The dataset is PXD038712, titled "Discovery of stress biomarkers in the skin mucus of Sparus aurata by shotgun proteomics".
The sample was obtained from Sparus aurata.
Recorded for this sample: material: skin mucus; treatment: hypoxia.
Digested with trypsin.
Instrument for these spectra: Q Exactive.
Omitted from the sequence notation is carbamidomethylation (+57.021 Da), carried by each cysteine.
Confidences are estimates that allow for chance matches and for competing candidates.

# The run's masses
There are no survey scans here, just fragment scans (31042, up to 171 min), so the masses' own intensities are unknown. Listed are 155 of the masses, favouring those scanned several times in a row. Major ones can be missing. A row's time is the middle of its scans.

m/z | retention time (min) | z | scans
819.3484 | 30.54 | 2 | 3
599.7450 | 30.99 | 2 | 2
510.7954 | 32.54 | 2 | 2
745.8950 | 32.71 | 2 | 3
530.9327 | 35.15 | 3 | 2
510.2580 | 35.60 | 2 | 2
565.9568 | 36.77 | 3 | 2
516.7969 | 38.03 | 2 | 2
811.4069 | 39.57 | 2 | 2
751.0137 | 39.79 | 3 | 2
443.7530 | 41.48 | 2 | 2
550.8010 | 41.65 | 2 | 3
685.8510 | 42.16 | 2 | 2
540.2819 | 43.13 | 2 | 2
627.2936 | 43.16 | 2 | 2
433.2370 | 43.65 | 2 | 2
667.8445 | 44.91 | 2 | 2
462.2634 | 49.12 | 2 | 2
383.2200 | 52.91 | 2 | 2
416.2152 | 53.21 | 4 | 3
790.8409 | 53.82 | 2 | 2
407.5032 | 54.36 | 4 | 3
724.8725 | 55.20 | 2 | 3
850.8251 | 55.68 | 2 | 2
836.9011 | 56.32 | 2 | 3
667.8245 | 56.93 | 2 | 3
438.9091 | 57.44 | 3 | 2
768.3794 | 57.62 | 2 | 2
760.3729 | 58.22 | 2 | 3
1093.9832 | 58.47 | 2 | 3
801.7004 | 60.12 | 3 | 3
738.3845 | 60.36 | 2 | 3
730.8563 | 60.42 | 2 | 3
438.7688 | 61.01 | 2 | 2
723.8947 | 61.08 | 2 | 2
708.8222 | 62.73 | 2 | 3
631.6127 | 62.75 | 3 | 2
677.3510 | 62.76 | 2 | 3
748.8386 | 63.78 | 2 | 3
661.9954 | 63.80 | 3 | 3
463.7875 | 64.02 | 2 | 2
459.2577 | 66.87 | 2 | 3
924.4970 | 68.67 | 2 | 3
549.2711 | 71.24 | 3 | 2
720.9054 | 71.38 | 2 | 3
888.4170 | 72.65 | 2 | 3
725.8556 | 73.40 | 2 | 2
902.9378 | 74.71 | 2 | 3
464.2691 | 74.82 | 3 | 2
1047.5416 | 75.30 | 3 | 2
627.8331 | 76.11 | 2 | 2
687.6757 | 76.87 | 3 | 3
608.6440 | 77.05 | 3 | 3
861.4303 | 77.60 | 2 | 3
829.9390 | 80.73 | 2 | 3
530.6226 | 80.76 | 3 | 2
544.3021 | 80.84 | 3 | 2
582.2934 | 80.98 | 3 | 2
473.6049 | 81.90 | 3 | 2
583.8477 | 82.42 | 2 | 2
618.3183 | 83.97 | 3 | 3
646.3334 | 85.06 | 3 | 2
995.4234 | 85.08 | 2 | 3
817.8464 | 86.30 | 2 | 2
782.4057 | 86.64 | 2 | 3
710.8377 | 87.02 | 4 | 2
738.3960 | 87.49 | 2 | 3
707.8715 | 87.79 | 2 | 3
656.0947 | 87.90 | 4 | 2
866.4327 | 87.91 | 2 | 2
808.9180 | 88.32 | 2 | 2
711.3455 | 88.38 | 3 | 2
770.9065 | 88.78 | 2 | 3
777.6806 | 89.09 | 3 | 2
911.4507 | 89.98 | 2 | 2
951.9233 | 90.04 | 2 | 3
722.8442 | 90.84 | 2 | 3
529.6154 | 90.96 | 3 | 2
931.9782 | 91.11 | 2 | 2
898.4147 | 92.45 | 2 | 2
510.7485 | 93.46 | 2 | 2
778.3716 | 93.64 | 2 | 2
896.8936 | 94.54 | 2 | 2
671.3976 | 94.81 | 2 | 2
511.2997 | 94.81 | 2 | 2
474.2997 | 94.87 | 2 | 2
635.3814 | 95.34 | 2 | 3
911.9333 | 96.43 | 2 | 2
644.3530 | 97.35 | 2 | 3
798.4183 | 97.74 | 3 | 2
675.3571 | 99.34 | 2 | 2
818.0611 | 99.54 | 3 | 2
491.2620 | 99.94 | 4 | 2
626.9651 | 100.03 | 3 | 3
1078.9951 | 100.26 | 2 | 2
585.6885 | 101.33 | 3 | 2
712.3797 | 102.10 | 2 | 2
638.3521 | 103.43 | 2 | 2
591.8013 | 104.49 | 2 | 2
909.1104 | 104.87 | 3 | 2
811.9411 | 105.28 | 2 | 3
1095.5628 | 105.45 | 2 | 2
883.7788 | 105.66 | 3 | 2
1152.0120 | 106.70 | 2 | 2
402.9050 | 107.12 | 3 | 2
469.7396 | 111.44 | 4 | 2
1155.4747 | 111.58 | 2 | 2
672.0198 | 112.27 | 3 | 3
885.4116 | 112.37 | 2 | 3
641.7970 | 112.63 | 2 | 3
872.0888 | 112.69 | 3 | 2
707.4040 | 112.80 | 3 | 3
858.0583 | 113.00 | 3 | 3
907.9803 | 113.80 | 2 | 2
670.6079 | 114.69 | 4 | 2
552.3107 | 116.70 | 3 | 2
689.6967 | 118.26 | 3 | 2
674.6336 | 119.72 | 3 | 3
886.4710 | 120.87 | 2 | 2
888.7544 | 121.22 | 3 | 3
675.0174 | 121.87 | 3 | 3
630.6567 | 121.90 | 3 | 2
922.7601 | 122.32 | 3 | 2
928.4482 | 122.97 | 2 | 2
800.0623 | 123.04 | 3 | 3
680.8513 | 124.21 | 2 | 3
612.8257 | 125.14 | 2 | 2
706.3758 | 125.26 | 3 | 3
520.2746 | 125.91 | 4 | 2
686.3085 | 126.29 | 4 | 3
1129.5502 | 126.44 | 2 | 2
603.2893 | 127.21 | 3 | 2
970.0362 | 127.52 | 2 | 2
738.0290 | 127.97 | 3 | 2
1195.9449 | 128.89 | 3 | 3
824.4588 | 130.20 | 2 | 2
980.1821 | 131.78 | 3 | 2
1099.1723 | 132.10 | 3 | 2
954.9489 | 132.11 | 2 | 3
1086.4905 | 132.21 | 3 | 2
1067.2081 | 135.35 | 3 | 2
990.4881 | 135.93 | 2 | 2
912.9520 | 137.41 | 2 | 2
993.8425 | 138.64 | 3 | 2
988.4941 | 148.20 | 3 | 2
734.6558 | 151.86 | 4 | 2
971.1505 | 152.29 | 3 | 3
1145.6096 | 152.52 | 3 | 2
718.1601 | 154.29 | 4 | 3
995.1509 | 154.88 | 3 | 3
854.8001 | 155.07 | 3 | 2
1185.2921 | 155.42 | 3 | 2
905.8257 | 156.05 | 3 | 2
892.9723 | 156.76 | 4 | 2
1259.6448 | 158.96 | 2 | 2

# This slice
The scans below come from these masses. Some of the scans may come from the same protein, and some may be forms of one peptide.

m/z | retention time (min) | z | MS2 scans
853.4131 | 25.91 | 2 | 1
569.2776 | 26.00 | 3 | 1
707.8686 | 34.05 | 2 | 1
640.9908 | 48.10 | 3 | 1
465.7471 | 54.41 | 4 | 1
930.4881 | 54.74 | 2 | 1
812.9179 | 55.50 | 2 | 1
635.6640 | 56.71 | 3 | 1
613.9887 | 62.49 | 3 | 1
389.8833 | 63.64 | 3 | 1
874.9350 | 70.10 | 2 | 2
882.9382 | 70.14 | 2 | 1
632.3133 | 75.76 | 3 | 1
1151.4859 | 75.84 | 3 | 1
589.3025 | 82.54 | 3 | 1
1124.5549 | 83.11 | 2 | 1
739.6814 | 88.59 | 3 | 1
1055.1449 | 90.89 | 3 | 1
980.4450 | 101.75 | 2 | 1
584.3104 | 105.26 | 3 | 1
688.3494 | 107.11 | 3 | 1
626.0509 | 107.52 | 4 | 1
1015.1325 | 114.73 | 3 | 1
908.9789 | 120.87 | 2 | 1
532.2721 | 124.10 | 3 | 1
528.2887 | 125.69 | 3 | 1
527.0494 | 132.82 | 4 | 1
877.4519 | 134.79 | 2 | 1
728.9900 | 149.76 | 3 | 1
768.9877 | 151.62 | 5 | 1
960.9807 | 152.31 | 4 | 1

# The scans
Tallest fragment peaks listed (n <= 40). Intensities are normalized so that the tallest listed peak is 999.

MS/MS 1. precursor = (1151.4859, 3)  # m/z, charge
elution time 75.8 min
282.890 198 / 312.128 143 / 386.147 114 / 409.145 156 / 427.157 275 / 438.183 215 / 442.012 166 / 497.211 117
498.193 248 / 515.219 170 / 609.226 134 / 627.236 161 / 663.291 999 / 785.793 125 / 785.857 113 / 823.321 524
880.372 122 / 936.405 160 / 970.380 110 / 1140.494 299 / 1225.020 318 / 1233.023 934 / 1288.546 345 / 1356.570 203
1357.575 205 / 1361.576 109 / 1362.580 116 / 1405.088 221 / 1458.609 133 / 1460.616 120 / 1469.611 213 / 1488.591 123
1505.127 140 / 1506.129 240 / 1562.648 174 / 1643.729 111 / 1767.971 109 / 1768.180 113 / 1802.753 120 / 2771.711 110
Marked peaks:
312.13  b4-H2O
386.15  internal-CPQ
427.16  b5-NH3
438.18  y3
497.21  b6-H2O
498.19  b6-NH3
515.22  b6
627.24  b7-NH3
663.29  y5
823.32  y6
936.41  y7
970.38  b10-H2O
1140.49  y9
1233.02  y21^2
1288.55  y22-NH3^2
1356.57  y11
1357.58  y11 13C
1361.58  y23^2
1405.09  y24^2
1460.62  y25-H2O^2
1469.61  y25^2
1505.13  y26^2
First choice: GGSQNAESEQPSTDLNHDQTSEGFICPQCMK
Match probability: 90%
Protein: Early endosome antigen 1 (EEA1, A0A671X967)

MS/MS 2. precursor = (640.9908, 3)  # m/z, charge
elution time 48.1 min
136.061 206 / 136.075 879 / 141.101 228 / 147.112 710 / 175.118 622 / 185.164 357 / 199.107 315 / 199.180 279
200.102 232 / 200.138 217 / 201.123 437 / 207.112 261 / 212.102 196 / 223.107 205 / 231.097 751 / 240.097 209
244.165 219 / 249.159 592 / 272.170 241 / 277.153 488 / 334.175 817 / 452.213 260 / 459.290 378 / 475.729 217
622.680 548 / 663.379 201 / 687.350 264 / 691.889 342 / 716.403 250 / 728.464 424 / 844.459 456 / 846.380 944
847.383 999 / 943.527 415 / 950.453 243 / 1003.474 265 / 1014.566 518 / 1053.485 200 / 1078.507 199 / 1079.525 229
Marked peaks:
136.08  immonium Y
175.12  y1
663.38  y12^2
691.89  y13^2
716.40  y6
844.46  y7
943.53  y8
1014.57  y9
First choice: M(ox)GGNYGPTIAVQNEAVKR
Match probability: 90%
Protein: Branched-chain-amino-acid aminotransferase (BCAT2, A0A671XCP9)

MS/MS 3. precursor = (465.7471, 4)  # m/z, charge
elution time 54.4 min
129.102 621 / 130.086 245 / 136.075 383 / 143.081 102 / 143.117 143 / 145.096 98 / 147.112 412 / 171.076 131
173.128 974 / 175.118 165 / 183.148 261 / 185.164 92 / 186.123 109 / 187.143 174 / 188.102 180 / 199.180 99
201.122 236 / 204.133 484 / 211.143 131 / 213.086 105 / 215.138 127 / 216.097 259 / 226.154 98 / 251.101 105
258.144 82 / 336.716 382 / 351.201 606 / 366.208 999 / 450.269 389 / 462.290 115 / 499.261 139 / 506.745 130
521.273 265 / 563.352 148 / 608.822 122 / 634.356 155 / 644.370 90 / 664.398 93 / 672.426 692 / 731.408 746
Marked peaks:
129.10  y1-H2O
130.09  y1-NH3
147.11  y1
186.12  y2-H2O
188.10  a2
204.13  y2
216.10  b2
351.20  y3
450.27  y4
506.75  b9^2
563.35  y5
634.36  y12-H2O^2
664.40  y6
First choice: NTACKPKPDPSTLVFGK
Match probability: 99%
Protein: Branched-chain-amino-acid aminotransferase (BCAT2, A0A671XCP9)

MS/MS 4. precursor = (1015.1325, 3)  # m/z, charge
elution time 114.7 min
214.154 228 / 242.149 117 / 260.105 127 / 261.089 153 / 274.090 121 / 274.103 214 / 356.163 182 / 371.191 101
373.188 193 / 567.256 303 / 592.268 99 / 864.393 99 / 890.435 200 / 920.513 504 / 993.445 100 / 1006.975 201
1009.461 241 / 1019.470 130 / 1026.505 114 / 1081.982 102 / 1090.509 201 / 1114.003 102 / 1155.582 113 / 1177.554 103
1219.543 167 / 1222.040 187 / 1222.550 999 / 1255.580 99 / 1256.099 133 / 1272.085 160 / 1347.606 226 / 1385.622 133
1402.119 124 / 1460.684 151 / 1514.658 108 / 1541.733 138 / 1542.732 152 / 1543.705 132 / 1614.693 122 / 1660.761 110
Marked peaks:
214.15  a2
242.15  b2
356.16  b3-NH3
373.19  b3
864.39  y15^2
1009.46  precursor-NH3^3
1026.51  y9
1114.00  y19^2
1222.04  y21^2
1255.58  y11
1614.69  y14
1660.76  b14
First choice: QLMEVSELEQELACQNDHSNAQQSVR
Match probability: 90%
Protein: Vacuolar protein sorting-associated protein 45 (VPS45, A0A671WI12)
Likely also present: QLEAELQEAEAQVENSSR (2+, m/z 1015.99): b3 371.19, y5 592.27, y9 1019.47, y10 1090.51, y11 1219.54, y12 1347.61, y13 1460.68

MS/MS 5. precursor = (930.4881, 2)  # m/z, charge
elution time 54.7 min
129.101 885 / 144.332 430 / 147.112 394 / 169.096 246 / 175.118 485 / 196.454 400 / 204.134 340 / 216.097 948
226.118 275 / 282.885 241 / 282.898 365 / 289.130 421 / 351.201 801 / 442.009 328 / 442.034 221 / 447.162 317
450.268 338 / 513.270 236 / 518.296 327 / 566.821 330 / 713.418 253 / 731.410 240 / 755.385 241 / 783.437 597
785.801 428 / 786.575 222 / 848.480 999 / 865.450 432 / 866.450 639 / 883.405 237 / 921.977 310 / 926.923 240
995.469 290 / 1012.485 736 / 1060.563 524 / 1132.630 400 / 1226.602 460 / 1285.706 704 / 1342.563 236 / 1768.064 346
The same neutral mass as scan 3, at another charge and at about the same time. The peaks in common include that scan's b2, y1, y2, y3 and y4.
Marked peaks:
129.10  y1-H2O
147.11  y1
204.13  y2
216.10  b2
289.13  internal-CK
351.20  y3
447.16  b4
450.27  y4
755.39  b14^2
848.48  y8
921.98  precursor-NH3^2
1012.49  b9
1060.56  y10
1285.71  y12
First choice: NTACKPKPDPSTLVFGK
Match probability: 99%
Protein: Branched-chain-amino-acid aminotransferase (BCAT2, A0A671XCP9)

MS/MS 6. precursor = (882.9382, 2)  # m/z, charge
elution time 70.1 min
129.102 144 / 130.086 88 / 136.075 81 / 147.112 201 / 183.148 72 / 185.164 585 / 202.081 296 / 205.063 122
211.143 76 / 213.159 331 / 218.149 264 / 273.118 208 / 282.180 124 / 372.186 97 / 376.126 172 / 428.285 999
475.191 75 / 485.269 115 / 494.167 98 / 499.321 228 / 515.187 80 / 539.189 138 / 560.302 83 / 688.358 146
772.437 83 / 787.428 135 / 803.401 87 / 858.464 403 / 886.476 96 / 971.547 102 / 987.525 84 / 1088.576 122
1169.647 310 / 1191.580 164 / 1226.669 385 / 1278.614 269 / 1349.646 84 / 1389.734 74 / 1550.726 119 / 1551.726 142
Against scan 2, this peptide measures about 156.09 Da lighter. Moved by the same mass: that scan's y6 to 560.30 (y5 here), y7 to 688.36 (y6 here), y8 to 787.43 (y7 here), y9 to 858.46 (y8 here).
Marked peaks:
129.10  y1-H2O
130.09  y1-NH3
136.08  immonium Y
147.11  y1
205.06  b2
376.13  b4
475.19  b5-CH4SO
539.19  b5
560.30  y5
688.36  y6
787.43  y7
858.46  y8
971.55  y9
1169.65  y11
1226.67  y12
1389.73  y13
First choice: M(ox)GGNYGPTIAVQNEAVK
Match probability: 90%
Protein: Branched-chain-amino-acid aminotransferase (BCAT2, A0A671XCP9)

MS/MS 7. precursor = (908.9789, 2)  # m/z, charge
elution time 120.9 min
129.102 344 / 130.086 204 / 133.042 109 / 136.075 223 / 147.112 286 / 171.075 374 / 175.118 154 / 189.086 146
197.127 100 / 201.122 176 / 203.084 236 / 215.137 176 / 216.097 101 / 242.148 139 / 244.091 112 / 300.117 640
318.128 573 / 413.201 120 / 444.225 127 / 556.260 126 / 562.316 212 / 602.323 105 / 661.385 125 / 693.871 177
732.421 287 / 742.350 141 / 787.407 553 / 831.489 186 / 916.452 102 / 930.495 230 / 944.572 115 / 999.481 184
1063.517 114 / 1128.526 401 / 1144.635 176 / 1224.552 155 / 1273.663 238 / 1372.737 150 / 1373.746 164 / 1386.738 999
Marked peaks:
129.10  y1-H2O
130.09  y1-NH3
147.11  y1
171.08  b2-H2O
189.09  b2
216.10  internal-SQ
242.15  internal-QI
300.12  b3-H2O
318.13  b3
413.20  b4-H2O
556.26  internal-PTDEL
562.32  y5
661.39  y6
693.87  y13^2
732.42  y7
831.49  y8
944.57  y9
1386.74  y13
First choice: STELPTDELVAVSSQIK
Match probability: 99%
Protein: Extended synaptotagmin 1 (ESYT1, A0A671Y6R8)
Likely also present: AYHEQLSVAEITSACFEPANQMVK (3+, m/z 908.43): b6 742.35, y7 787.41, y8 916.45, b9 999.48, y9 1063.52, b10 1128.53

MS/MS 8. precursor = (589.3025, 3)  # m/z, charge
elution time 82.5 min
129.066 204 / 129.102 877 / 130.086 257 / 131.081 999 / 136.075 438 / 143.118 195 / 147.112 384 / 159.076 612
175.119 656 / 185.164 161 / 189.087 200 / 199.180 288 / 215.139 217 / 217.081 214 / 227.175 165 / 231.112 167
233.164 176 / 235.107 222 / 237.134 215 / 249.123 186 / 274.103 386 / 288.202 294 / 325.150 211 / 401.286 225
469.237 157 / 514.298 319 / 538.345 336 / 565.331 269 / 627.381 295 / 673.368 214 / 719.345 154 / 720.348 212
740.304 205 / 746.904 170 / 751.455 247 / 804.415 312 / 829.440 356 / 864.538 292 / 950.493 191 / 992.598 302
Marked peaks:
131.08  a2
159.08  b2
175.12  y1
189.09  internal-SE-CO
199.18  internal-LL-CO
217.08  internal-SE
227.18  internal-LL
235.11  internal-FS
237.13  internal-VH
274.10  b3
288.20  y2
401.29  y3
538.35  y4
565.33  y9^2
673.37  y11^2
746.90  y12^2
751.46  y6
804.42  y13^2
864.54  y7
992.60  y8
First choice: SADFSEHQLNVHLLR
Match probability: 99%
Protein: Arachidonate 12-lipoxygenase, 12R-type-like (LOC115592157, A0A671WZH0)

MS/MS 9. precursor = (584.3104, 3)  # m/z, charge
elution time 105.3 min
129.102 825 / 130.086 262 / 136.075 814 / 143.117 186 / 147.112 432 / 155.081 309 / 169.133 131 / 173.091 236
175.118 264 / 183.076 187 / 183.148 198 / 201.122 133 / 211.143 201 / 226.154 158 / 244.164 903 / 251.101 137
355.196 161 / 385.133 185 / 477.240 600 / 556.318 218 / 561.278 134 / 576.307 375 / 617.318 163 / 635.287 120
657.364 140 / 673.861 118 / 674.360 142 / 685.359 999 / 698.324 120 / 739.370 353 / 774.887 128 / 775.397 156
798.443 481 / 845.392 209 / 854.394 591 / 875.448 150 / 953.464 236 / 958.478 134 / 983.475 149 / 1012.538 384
Marked peaks:
136.08  immonium Y
155.08  internal-AT-H2O
173.09  internal-AT
175.12  y1
477.24  y4
556.32  b5
576.31  y5
657.36  a6
685.36  b6
739.37  y6
798.44  b7
854.39  y7
953.46  y8
1012.54  b9
First choice: RATLNELVDYVSTNR
Match probability: 99%
Protein: Serine/threonine protein phosphatase 2A regulatory subunit (PPP2R5A, A0A671VE42)

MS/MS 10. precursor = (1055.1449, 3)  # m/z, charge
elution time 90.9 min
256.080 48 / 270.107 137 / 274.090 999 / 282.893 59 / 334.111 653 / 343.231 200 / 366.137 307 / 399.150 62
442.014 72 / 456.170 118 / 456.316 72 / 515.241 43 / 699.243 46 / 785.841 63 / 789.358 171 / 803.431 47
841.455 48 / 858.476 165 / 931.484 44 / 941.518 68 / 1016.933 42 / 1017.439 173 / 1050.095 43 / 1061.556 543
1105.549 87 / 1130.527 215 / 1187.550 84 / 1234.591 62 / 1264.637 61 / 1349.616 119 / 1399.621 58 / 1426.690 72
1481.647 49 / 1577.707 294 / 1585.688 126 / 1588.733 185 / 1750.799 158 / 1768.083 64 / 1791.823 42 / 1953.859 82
Marked peaks:
270.11  internal-GPD
343.23  y3
399.15  internal-PDGE
456.32  y4
515.24  b5
789.36  y14^2
803.43  y7
931.48  y8
1016.93  y19^2
1017.44  b11
1105.55  y10
1130.53  b12
1187.55  b13
1234.59  y11
1349.62  y12
1399.62  b15
1577.71  y14
1585.69  b17
First choice: KVDGDGEGTSAIGPDGEPMDESSQMSELPVK selected as M+1
Match probability: 90%
Protein: SWI/SNF related BAF chromatin remodeling complex subunit ATPase 2 (smarca2, A0A671WRI6)

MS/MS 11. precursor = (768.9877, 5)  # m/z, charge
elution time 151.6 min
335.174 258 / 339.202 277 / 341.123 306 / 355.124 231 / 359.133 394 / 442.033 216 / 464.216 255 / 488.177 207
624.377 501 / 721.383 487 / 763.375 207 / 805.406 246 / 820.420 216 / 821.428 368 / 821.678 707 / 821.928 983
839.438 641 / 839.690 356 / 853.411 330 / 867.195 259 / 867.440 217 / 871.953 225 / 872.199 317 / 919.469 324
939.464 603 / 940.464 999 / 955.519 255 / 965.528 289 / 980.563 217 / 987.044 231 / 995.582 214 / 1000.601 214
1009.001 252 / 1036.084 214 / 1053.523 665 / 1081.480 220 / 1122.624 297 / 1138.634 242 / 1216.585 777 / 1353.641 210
Marked peaks:
335.17  y3
339.20  internal-PQI
341.12  b3-H2O
359.13  b3
464.22  y4
488.18  b4
853.41  y7
939.46  y25^3
940.46  y17^2
1009.00  y18^2
1053.52  y9
1216.59  y10
1353.64  y11
First choice: DGWEAPQIKPFQNLSLHPASSALHYSIELFEGMK
Match probability: 90%
Protein: Branched-chain-amino-acid aminotransferase (BCAT2, A0A671XCP9)

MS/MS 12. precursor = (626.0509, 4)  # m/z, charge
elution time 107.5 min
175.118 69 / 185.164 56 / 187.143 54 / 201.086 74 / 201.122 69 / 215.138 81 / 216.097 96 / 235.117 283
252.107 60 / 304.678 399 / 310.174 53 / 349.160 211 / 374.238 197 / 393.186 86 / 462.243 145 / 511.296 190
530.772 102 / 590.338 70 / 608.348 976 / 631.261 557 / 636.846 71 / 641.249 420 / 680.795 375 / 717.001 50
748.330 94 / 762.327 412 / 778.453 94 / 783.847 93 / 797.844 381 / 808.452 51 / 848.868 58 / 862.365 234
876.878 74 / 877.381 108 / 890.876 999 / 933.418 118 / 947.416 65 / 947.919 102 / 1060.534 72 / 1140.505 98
Marked peaks:
201.09  internal-AE
235.12  internal-PH
252.11  internal-HN
304.68  y5^2
349.16  internal-PHN
374.24  y3
462.24  internal-IPHN
511.30  y4
608.35  y5
631.26  b9^2
641.25  b5
680.80  b10^2
762.33  b11^2
778.45  y7
797.84  b12^2
862.37  b13^2
890.88  b14^2
947.42  b15^2
947.92  b15^2 13C
First choice: (pyro)-QREEDYRWDVYAEGIPHNIK
Match probability: 99%
Protein: Arachidonate 12-lipoxygenase, 12R-type-like (LOC115592157, A0A671WZH0)

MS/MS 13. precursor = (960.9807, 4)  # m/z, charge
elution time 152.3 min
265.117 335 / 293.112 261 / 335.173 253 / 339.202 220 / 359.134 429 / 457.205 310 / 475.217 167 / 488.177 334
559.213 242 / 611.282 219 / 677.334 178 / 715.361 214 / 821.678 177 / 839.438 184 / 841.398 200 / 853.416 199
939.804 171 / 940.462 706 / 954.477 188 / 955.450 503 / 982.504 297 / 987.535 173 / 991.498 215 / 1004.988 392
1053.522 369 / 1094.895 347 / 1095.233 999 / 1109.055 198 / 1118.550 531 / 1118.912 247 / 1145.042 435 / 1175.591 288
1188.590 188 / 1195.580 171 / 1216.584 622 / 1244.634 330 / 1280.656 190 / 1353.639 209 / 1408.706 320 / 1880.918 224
Same neutral mass as scan 11, at another charge. Recurring here: that scan's b3, b4, y3, y7, y9, y10, y11 and y17^2.
Marked peaks:
335.17  y3
339.20  internal-PQI
359.13  b3
488.18  b4
559.21  b5
611.28  y5
677.33  y11^2
853.42  y7
940.46  y17^2
1053.52  y9
1094.90  y29^3
1095.23  y29^3 13C
1109.06  b20^2
1188.59  b32^3
1216.58  y10
1244.63  b23^2
1353.64  y11
1408.71  y25^2
First choice: DGWEAPQIKPFQNLSLHPASSALHYSIELFEGMK
Match probability: 90%
Protein: Branched-chain-amino-acid aminotransferase (BCAT2, A0A671XCP9)

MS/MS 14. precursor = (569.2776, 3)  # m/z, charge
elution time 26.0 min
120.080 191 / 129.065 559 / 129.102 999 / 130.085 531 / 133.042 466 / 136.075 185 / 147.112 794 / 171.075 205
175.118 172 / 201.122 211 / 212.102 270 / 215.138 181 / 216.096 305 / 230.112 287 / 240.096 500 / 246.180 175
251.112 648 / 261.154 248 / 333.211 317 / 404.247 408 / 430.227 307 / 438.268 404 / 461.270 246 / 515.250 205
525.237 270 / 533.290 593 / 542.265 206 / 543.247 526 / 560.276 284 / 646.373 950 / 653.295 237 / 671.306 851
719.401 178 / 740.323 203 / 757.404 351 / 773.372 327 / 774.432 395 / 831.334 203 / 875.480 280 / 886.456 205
Marked peaks:
129.10  y1-H2O
130.09  y1-NH3
133.04  immonium C(cam)
147.11  y1
212.10  internal-TQ-H2O
230.11  internal-TQ
246.18  y2
333.21  y3
404.25  y4
515.25  a4
525.24  b4-H2O
533.29  y5
542.27  internal-RQEQ
543.25  b4
646.37  y6
653.30  b5-H2O
671.31  b5
757.40  y7-NH3
774.43  y7
831.33  b6
875.48  y8
First choice: ERQEQCTQLEASVK
Match probability: 99%
Protein: Early endosome antigen 1 (EEA1, A0A671X967)

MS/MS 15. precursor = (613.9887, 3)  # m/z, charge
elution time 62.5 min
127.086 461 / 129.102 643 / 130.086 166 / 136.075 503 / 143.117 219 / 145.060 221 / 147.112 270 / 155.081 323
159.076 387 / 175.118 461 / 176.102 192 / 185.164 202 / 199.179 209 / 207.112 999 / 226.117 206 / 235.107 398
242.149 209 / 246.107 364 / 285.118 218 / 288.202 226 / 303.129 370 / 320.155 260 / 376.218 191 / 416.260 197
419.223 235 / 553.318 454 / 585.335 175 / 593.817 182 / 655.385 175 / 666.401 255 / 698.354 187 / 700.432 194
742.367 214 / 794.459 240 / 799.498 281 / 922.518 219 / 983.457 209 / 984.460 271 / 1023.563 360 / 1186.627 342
Marked peaks:
127.09  a2
136.08  immonium Y
155.08  b2
175.12  y1
242.15  internal-AAV
288.20  y2
416.26  y3
553.32  y4
593.82  y9^2
666.40  y5
794.46  y6
922.52  y7
1023.56  y8
1186.63  y9
First choice: GPQEAAVYTQQIHQLR selected as M+1
Match probability: 99%
Protein: Early endosome antigen 1 (EEA1, A0A671X967)

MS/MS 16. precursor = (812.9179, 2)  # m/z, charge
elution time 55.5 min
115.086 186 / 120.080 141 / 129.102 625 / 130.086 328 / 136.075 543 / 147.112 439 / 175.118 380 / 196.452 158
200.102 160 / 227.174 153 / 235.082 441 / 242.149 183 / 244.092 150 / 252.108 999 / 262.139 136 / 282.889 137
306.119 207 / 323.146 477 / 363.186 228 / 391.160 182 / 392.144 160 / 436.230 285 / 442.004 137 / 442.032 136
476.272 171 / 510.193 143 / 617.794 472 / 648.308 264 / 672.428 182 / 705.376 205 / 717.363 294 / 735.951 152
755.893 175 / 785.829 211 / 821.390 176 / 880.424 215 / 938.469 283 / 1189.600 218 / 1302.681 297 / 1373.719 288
Marked peaks:
129.10  y1-H2O
130.09  y1-NH3
147.11  y1
235.08  b2-NH3
242.15  internal-LQ
252.11  b2
262.14  y2
306.12  b3-NH3
323.15  b3
363.19  y3
436.23  b4
476.27  y4
705.38  y6
755.89  y13^2
821.39  b7
1189.60  y10
1302.68  y11
1373.72  y12
First choice: NHALQEQVTQLTDK
Match probability: 99%
Protein: Early endosome antigen 1 (EEA1, A0A671X967)

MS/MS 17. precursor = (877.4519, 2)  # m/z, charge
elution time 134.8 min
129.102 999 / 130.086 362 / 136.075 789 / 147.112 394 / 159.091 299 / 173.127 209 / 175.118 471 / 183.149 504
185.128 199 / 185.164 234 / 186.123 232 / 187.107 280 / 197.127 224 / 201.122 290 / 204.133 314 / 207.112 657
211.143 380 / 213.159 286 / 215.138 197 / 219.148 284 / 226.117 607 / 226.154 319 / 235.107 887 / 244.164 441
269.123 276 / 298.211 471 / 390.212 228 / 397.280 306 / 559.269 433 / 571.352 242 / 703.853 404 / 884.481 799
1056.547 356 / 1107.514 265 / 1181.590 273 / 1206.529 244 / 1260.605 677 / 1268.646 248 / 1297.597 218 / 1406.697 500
Marked peaks:
207.11  a2
235.11  b2
703.85  y13^2
1181.59  y11
1406.70  y13
First choice: SFIPQFQEGAFANGKL
Match probability: 60%
Protein: BRISC and BRCA1-A complex member 2 (BABAM2, A0A671TR96), if the peptide is right

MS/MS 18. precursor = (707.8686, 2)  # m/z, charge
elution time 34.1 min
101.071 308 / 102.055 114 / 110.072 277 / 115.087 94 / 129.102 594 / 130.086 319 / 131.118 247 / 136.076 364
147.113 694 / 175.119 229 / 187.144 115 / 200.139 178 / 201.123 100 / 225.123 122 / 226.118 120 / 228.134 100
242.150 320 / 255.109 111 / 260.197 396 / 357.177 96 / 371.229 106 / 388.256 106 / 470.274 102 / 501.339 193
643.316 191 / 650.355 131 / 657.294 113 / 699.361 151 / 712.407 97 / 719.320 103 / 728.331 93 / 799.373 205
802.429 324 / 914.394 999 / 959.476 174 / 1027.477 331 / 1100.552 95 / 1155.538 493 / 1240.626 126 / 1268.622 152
Marked peaks:
101.07  immonium Q
102.06  immonium E
129.10  y1-H2O
130.09  y1-NH3
147.11  y1
242.15  internal-LQ
255.11  b2-NH3
260.20  y2
357.18  internal-DLQ
371.23  y3-NH3
388.26  y3
501.34  y4
650.36  y11^2
657.29  b5
699.36  precursor-NH3^2
728.33  b6
799.37  b7
914.39  b8
1027.48  b9
1155.54  b10
1240.63  a11
1268.62  b11
First choice: DREQQAADLQLK
Match probability: 99%
Protein: Early endosome antigen 1 (EEA1, A0A671X967)

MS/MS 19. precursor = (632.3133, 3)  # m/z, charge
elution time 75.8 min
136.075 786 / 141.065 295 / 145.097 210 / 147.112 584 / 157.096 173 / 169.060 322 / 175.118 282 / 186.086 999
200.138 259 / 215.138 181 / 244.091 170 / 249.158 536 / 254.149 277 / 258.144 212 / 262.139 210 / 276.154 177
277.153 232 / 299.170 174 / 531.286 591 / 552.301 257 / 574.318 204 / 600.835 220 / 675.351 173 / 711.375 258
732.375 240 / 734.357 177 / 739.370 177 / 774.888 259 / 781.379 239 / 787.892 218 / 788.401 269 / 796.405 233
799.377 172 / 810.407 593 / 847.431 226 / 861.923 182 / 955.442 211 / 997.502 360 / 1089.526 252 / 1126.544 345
Marked peaks:
147.11  y1
169.06  b2-NH3
186.09  b2
262.14  y2
299.17  b3
574.32  y5
711.38  y6
734.36  y13^2
997.50  y9
1126.54  y10
First choice: ANLENNLESAQHALQDK
Match probability: 99%
Protein: Early endosome antigen 1 (EEA1, A0A671X967)

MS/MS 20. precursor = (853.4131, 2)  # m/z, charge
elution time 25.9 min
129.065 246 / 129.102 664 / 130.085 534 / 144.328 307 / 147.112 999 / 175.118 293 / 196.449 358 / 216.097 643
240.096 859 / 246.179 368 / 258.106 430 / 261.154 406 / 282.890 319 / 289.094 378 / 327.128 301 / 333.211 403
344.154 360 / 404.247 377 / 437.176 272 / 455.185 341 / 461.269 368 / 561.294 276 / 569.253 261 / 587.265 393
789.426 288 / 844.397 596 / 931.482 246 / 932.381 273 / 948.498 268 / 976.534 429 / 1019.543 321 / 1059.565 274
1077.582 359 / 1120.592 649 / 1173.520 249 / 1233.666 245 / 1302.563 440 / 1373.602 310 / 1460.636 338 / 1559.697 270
Same neutral mass as scan 14, in a different charge state and at about the same time. Recurring here: scan 14's y1, y2, y3 and y4.
Marked peaks:
129.10  y1-H2O
130.09  y1-NH3
147.11  y1
246.18  y2
333.21  y3
404.25  y4
587.27  b9^2
844.40  precursor-H2O^2
932.38  b7
1173.52  b9
1302.56  b10
1373.60  b11
1460.64  b12
1559.70  b13
First choice: ERQEQCTQLEASVK
Match probability: 90%
Protein: Early endosome antigen 1 (EEA1, A0A671X967)

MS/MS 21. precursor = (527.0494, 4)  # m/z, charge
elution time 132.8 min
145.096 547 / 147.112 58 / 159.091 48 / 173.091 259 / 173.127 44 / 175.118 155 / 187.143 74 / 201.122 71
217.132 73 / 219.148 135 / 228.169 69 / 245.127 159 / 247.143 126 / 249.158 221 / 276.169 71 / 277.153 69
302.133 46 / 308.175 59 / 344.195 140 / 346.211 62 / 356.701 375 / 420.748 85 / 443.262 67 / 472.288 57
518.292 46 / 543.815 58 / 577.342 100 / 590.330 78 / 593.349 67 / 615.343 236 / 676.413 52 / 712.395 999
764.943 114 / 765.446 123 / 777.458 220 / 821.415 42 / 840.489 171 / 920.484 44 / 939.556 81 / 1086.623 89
Marked peaks:
145.10  a2
173.09  b2
175.12  y1
217.13  internal-PF-CO
219.15  internal-FV-CO
228.17  internal-VK
245.13  internal-PF
247.14  internal-FV
276.17  internal-FK
302.13  b3
308.18  y5^2
344.20  internal-PFV
346.21  internal-FVV
356.70  y6^2
420.75  y7^2
443.26  internal-PFVV
472.29  internal-KPFV
518.29  y4
543.82  y9^2
590.33  internal-PFVVF
593.35  y10^2
615.34  y5
712.40  y6
764.94  y13^2
765.45  y13^2 13C
821.42  b7
840.49  y7
920.48  b8
939.56  y8
1086.62  y9
First choice: TAEFKPFVVFVKPPTIER
Match probability: 99%
Protein: MAGUK p55 scaffold protein 7a (MPP7, A0A671YN75)

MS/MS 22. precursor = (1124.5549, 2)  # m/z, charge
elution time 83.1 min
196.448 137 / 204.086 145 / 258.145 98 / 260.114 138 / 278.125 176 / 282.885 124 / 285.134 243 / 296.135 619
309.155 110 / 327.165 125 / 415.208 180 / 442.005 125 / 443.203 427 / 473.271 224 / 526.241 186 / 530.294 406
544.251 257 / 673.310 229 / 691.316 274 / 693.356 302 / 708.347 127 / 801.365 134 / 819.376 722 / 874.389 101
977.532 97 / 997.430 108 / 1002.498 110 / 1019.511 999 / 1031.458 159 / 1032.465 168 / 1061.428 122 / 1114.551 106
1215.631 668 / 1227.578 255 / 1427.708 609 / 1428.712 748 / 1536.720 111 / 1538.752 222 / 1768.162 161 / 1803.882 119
Marked peaks: none
First choice: no peptide assigned

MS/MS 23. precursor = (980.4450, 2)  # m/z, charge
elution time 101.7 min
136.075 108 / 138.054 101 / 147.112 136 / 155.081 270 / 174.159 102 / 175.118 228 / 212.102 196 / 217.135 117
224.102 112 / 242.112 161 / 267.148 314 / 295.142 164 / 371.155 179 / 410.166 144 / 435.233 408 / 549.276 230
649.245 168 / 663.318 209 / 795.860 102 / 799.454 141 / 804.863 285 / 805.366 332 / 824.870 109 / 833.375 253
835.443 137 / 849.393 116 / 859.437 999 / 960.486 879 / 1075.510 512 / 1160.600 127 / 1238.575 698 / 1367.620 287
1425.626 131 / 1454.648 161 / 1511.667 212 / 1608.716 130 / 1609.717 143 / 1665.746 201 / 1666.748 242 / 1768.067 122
Marked peaks:
136.08  immonium Y
155.08  internal-GP
175.12  y1
212.10  internal-NP
224.10  internal-PGS-H2O
242.11  internal-PGS
267.15  a2
295.14  b2
371.16  internal-PGSE
435.23  y3
549.28  y4
649.25  internal-PGSEYD
663.32  y5
795.86  y14-H2O^2
804.86  y14^2
805.37  y14^2 13C
824.87  y15-NH3^2
833.38  y15^2
859.44  y7
960.49  y8
1075.51  y9
1238.58  y10
1367.62  y11
1454.65  y12
1511.67  y13
1608.72  y14
1609.72  y14 13C
1665.75  y15
1666.75  y15 13C
First choice: FFGPGSEYDTPVNNPYR
Match probability: 99%
Protein: Selenoprotein J (selenoj, A0A671Y2R8)

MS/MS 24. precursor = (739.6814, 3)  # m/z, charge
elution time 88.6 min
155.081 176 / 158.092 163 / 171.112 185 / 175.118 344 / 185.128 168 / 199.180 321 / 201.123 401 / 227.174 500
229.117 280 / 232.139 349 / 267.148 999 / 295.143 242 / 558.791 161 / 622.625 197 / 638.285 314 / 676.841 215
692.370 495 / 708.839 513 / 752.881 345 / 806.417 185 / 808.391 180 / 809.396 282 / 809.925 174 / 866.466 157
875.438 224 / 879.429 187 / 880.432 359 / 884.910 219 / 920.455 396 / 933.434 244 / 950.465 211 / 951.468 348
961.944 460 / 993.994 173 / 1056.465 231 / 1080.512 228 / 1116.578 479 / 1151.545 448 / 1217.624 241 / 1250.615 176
Relative to scan 23, this peptide measures about 257.15 Da heavier. Shared peaks include that scan's b2. Moved by the same mass: that scan's y3 to 692.37 (y5 here), y4 to 806.42 (y6 here), y5 to 920.46 (y7 here), y7 to 1116.58 (y9 here), y8 to 1217.62 (y10 here).
Marked peaks:
267.15  a2
295.14  b2
558.79  y9^2
622.63  y16^3
692.37  y5
806.42  y6
884.91  y15^2
920.46  y7
933.43  y16^2
961.94  y17^2
1116.58  y9
1217.62  y10
First choice: FFGPGSEYDTPVNNPYREK
Match probability: 90%
Protein: Selenoprotein J (selenoj, A0A671Y2R8)
Likely also present: LLVAEAAAVGYQDR (2+, m/z 738.40): y1 175.12, b2 227.17, y5 638.29, y7 808.39, y8 879.43, y9 950.47

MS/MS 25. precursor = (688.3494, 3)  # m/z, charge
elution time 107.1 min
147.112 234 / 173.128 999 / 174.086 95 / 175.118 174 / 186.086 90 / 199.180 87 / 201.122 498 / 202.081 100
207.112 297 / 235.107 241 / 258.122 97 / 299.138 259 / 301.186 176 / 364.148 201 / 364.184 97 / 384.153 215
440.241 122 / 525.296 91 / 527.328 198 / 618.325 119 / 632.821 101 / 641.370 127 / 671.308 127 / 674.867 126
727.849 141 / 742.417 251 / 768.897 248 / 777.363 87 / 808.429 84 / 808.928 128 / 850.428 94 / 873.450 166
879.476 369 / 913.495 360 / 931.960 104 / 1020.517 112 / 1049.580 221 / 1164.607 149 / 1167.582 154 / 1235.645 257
Marked peaks:
173.13  a2
175.12  y1
201.12  b2
364.18  b3
384.15  internal-YYG
440.24  y8^2
525.30  y10^2
527.33  y5
618.33  y12^2
641.37  y6
674.87  y13^2
742.42  y7
768.90  y15^2
850.43  y16^2
879.48  y8
931.96  y17^2
1049.58  y10
1164.61  y11
1235.65  y12
First choice: TVYYGMIADGIHTNPAALR
Match probability: 99%
Protein: N-acetylglucosamine-6-phosphate deacetylase (AMDHD2, A0A671VQU3)

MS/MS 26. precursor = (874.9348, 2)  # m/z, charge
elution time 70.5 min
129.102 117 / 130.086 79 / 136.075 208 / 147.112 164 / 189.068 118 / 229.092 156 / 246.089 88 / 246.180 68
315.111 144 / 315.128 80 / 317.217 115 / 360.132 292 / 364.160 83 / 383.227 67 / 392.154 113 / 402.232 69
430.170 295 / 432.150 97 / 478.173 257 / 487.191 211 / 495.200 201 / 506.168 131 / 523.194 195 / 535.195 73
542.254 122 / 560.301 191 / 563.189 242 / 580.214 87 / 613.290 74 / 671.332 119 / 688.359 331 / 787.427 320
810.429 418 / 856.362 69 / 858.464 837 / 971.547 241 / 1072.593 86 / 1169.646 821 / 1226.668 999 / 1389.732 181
Against scan 6, the neutral mass is about 16.01 Da lighter. Shared peaks include scan 6's y5, y6, y7, y8, y9, y11, y12 and y13. Moved by the same mass: that scan's b5 to 523.19.
Marked peaks:
129.10  y1-H2O
130.09  y1-NH3
136.08  immonium Y
147.11  y1
189.07  b2
229.09  internal-GGN
246.09  b3
246.18  y2
315.13  internal-NEA
317.22  y3
360.13  b4
383.23  internal-PTIA
392.15  internal-GGNY
495.20  a5
506.17  b5-NH3
523.19  b5
560.30  y5
563.19  b6-NH3
580.21  b6
671.33  y6-NH3
688.36  y6
787.43  y7
858.46  y8
971.55  y9
1072.59  y10
1169.65  y11
1226.67  y12
1389.73  y13
First choice: MGGNYGPTIAVQNEAVK
Match probability: 99%
Protein: Branched-chain-amino-acid aminotransferase (BCAT2, A0A671XCP9)

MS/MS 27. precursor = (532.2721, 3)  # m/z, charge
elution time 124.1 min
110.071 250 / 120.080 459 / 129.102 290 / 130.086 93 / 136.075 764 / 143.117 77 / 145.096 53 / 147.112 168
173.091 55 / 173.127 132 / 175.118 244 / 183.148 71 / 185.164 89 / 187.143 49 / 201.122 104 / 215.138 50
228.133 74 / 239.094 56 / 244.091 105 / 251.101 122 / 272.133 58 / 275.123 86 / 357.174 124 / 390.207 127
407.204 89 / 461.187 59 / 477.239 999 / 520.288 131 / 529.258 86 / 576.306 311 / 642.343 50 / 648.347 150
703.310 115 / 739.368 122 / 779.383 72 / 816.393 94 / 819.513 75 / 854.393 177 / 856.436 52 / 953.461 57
Against scan 9, the neutral mass is about 156.11 Da lighter. The peaks in common include scan 9's y1, y4, y5, y6, y7 and y8. Shifted by that mass: that scan's b7 to 642.34 (b6 here), b9 to 856.44 (b8 here).
Marked peaks:
136.08  immonium Y
145.10  a2
173.09  b2
175.12  y1
187.14  internal-TL-CO
215.14  internal-TL
228.13  internal-LN
244.09  internal-NE
272.13  y2-NH3
357.17  internal-LNE
390.21  y3
477.24  y4
529.26  b5
576.31  y5
642.34  b6
739.37  y6
854.39  y7
856.44  b8
953.46  y8
First choice: ATLNELVDYVSTNR
Match probability: 99%
Protein: Serine/threonine protein phosphatase 2A regulatory subunit (PPP2R5A, A0A671VE42)

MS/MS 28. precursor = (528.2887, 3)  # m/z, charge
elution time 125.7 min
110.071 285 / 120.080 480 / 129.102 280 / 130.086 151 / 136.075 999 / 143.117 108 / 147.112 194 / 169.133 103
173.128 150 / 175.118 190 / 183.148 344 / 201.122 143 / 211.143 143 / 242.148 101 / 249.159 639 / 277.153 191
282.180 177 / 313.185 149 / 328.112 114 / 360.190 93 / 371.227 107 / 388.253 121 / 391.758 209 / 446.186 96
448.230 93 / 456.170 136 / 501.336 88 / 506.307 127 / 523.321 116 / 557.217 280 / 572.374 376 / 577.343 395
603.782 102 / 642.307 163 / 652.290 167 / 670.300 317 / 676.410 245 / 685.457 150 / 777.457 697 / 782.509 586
Marked peaks:
129.10  y1-H2O
130.09  y1-NH3
147.11  y1
282.18  internal-PIA
313.19  internal-AIQ
328.11  internal-PDD
371.23  y3-NH3
388.25  y3
391.76  y7^2
456.17  internal-PDDQ
501.34  y4
523.32  internal-PIAIQ
557.22  b5
572.37  y5
642.31  a6
652.29  b6-H2O
670.30  b6
685.46  y6
782.51  y7
First choice: TPDDQLMPIAIQLK
Match probability: 99%
Protein: Arachidonate 12-lipoxygenase, 12R-type-like (LOC115592157, A0A671WZH0)
Likely also present: YLTVAAIFR (2+, m/z 527.31): y1 175.12, b2 277.15, y4 506.31, y5 577.34, y6 676.41, y7 777.46

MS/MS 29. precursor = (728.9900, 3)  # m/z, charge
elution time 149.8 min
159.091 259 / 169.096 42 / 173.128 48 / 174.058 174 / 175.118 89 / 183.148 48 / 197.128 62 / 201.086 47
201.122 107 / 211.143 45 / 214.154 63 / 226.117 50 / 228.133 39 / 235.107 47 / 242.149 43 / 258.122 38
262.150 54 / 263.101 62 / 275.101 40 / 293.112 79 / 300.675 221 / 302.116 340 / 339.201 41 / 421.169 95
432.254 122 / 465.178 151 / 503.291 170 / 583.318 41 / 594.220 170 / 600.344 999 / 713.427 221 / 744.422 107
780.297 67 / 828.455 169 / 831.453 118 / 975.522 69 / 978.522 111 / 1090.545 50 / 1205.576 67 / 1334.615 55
Marked peaks:
159.09  immonium W
169.10  internal-PA
173.13  internal-LS-CO
174.06  b1
175.12  y1
183.15  internal-LP-CO
201.09  internal-AE
201.12  internal-LS
211.14  internal-LP
226.12  internal-PAG
235.11  internal-DF-CO
242.15  internal-AGL
258.12  internal-WA
262.15  y2
263.10  internal-DF
275.10  internal-YE-H2O
293.11  internal-YE
300.68  y6^2
302.12  b2
339.20  internal-LPAG
421.17  internal-QYE
432.25  y4
465.18  b3
503.29  y5
583.32  y6-NH3
594.22  b4
600.34  y6
713.43  y7
780.30  b5
828.46  y8
975.52  y9
1090.55  y10
1205.58  y11
1334.62  y12
First choice: (ac)-MQYEWAEDDFDLPAGLSR
Match probability: 99%
Protein: Grass carp reovirus (GCRV)-induced gene 2i (A0A671XFE0)

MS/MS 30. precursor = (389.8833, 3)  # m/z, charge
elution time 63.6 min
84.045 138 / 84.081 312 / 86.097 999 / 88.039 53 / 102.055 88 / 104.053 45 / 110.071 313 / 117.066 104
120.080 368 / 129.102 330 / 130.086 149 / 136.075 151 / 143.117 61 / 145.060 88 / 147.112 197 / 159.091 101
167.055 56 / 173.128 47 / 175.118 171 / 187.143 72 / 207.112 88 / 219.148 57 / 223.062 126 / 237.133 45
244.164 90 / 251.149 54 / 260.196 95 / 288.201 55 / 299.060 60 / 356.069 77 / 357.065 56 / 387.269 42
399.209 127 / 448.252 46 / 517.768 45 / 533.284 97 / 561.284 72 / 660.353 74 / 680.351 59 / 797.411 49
Marked peaks:
84.05  immonium E-H2O
84.08  immonium K-NH3
86.10  immonium L/I
88.04  immonium D
102.06  immonium E
110.07  immonium H
117.07  a2
129.10  y1-H2O
130.09  y1-NH3
145.06  b2
147.11  y1
237.13  internal-HV
251.15  internal-IH
260.20  y2
399.21  y7^2
561.28  y5
660.35  y6
797.41  y7
First choice: SGLIHVGDELK
Match probability: 99%
Protein: MAGUK p55 scaffold protein 7a (MPP7, A0A671YN75)

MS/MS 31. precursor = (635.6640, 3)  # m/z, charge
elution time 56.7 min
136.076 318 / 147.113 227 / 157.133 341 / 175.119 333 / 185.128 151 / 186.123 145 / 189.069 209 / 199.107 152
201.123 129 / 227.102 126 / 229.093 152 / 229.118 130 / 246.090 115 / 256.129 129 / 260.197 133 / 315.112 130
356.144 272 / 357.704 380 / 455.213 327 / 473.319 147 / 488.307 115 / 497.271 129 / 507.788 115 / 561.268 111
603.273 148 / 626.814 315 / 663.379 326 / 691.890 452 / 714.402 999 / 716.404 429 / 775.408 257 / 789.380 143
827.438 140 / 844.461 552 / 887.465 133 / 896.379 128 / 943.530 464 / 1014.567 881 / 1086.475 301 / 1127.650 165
Compared with scan 2, the neutral mass is about 15.98 Da lighter. Recurring here: that scan's y1, y6, y7, y8, y9, y12^2 and y13^2.
Marked peaks:
136.08  immonium Y
157.13  internal-IA-CO
175.12  y1
185.13  internal-IA
189.07  b2
199.11  internal-PT
229.09  internal-GGN
246.09  b3
256.13  internal-GPT
473.32  y4
507.79  y9^2
663.38  y12^2
691.89  y13^2
716.40  y6
827.44  y7-NH3
844.46  y7
887.47  y17^2
943.53  y8
1014.57  y9
1127.65  y10
First choice: MGGNYGPTIAVQNEAVKR
Match probability: 90%
Protein: Branched-chain-amino-acid aminotransferase (BCAT2, A0A671XCP9)
Likely also present: GKVEM(ox)IDEGSEPEEVIK (3+, m/z 635.64): y1 147.11, b2 186.12, y2 260.20, y4 488.31, b5 561.27, y6 714.40, b7 789.38

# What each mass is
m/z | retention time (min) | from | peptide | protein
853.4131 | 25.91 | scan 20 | ERQEQCTQLEASVK | EEA1
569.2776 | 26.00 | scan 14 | ERQEQCTQLEASVK | EEA1
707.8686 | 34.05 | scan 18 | DREQQAADLQLK | EEA1
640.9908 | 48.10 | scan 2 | M(ox)GGNYGPTIAVQNEAVKR | BCAT2
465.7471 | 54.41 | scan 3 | NTACKPKPDPSTLVFGK | BCAT2
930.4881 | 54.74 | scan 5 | NTACKPKPDPSTLVFGK | BCAT2
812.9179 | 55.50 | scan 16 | NHALQEQVTQLTDK | EEA1
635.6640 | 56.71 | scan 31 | MGGNYGPTIAVQNEAVKR | BCAT2
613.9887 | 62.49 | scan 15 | GPQEAAVYTQQIHQLR selected as M+1 | EEA1
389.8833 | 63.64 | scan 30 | SGLIHVGDELK | MPP7
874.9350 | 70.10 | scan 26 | MGGNYGPTIAVQNEAVK | BCAT2
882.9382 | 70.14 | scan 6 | M(ox)GGNYGPTIAVQNEAVK | BCAT2
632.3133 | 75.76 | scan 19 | ANLENNLESAQHALQDK | EEA1
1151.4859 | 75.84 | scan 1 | GGSQNAESEQPSTDLNHDQTSEGFICPQCMK | EEA1
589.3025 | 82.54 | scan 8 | SADFSEHQLNVHLLR | Arachidonate 12-lipoxygenase, 12R-type-like (A0A671WZH0)
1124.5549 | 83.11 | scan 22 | unknown | -
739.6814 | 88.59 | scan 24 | FFGPGSEYDTPVNNPYREK | selenoj
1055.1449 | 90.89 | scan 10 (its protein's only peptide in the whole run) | KVDGDGEGTSAIGPDGEPMDESSQMSELPVK selected as M+1 | smarca2 (rests on one peptide)
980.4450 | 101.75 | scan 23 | FFGPGSEYDTPVNNPYR | selenoj
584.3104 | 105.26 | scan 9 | RATLNELVDYVSTNR | PPP2R5A
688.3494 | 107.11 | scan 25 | TVYYGMIADGIHTNPAALR | AMDHD2
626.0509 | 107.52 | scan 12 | (pyro)-QREEDYRWDVYAEGIPHNIK | Arachidonate 12-lipoxygenase, 12R-type-like (A0A671WZH0)
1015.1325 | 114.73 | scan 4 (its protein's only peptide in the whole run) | QLMEVSELEQELACQNDHSNAQQSVR | VPS45 (rests on one peptide)
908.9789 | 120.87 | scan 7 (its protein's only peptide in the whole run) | STELPTDELVAVSSQIK | ESYT1 (rests on one peptide)
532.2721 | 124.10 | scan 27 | ATLNELVDYVSTNR | PPP2R5A
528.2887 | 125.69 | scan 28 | TPDDQLMPIAIQLK | Arachidonate 12-lipoxygenase, 12R-type-like (A0A671WZH0)
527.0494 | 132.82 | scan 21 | TAEFKPFVVFVKPPTIER | MPP7
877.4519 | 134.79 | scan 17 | SFIPQFQEGAFANGKL (uncertain) | BABAM2, if the peptide is right
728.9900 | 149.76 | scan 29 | (ac)-MQYEWAEDDFDLPAGLSR | Grass carp reovirus (GCRV)-induced gene 2i (A0A671XFE0)
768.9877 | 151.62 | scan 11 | DGWEAPQIKPFQNLSLHPASSALHYSIELFEGMK | BCAT2
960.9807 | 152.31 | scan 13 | DGWEAPQIKPFQNLSLHPASSALHYSIELFEGMK | BCAT2

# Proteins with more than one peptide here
- Scans 1, 14, 15, 16, 18, 19 and 20: 6 peptides of Early endosome antigen 1 (EEA1, A0A671X967). These scans cover residues 13-43, 268-283, 439-450, 559-572, 652-668 and 688-701 of its 1400 residues.
- Scans 2, 3, 5, 6, 11, 13, 26 and 31: 4 peptides of Branched-chain-amino-acid aminotransferase (BCAT2, A0A671XCP9). These scans cover residues 39-55, 70-103 and 227-244 of its 390 residues.
- Scans 8, 12 and 28: 3 peptides of Arachidonate 12-lipoxygenase, 12R-type-like (LOC115592157, A0A671WZH0). These scans cover residues 141-160, 315-328 and 356-370 of its 670 residues.
- Scans 9 and 27: 2 peptides of Serine/threonine protein phosphatase 2A regulatory subunit (PPP2R5A, A0A671VE42). These scans cover residues 87-101 of its 521 residues.
- Scans 21 and 30: 2 peptides of MAGUK p55 scaffold protein 7a (MPP7, A0A671YN75). These scans cover residues 176-186 and 515-532 of its 615 residues.
- Scans 23 and 24: 2 peptides of Selenoprotein J (selenoj, A0A671Y2R8). These scans cover residues 95-113 of its 318 residues.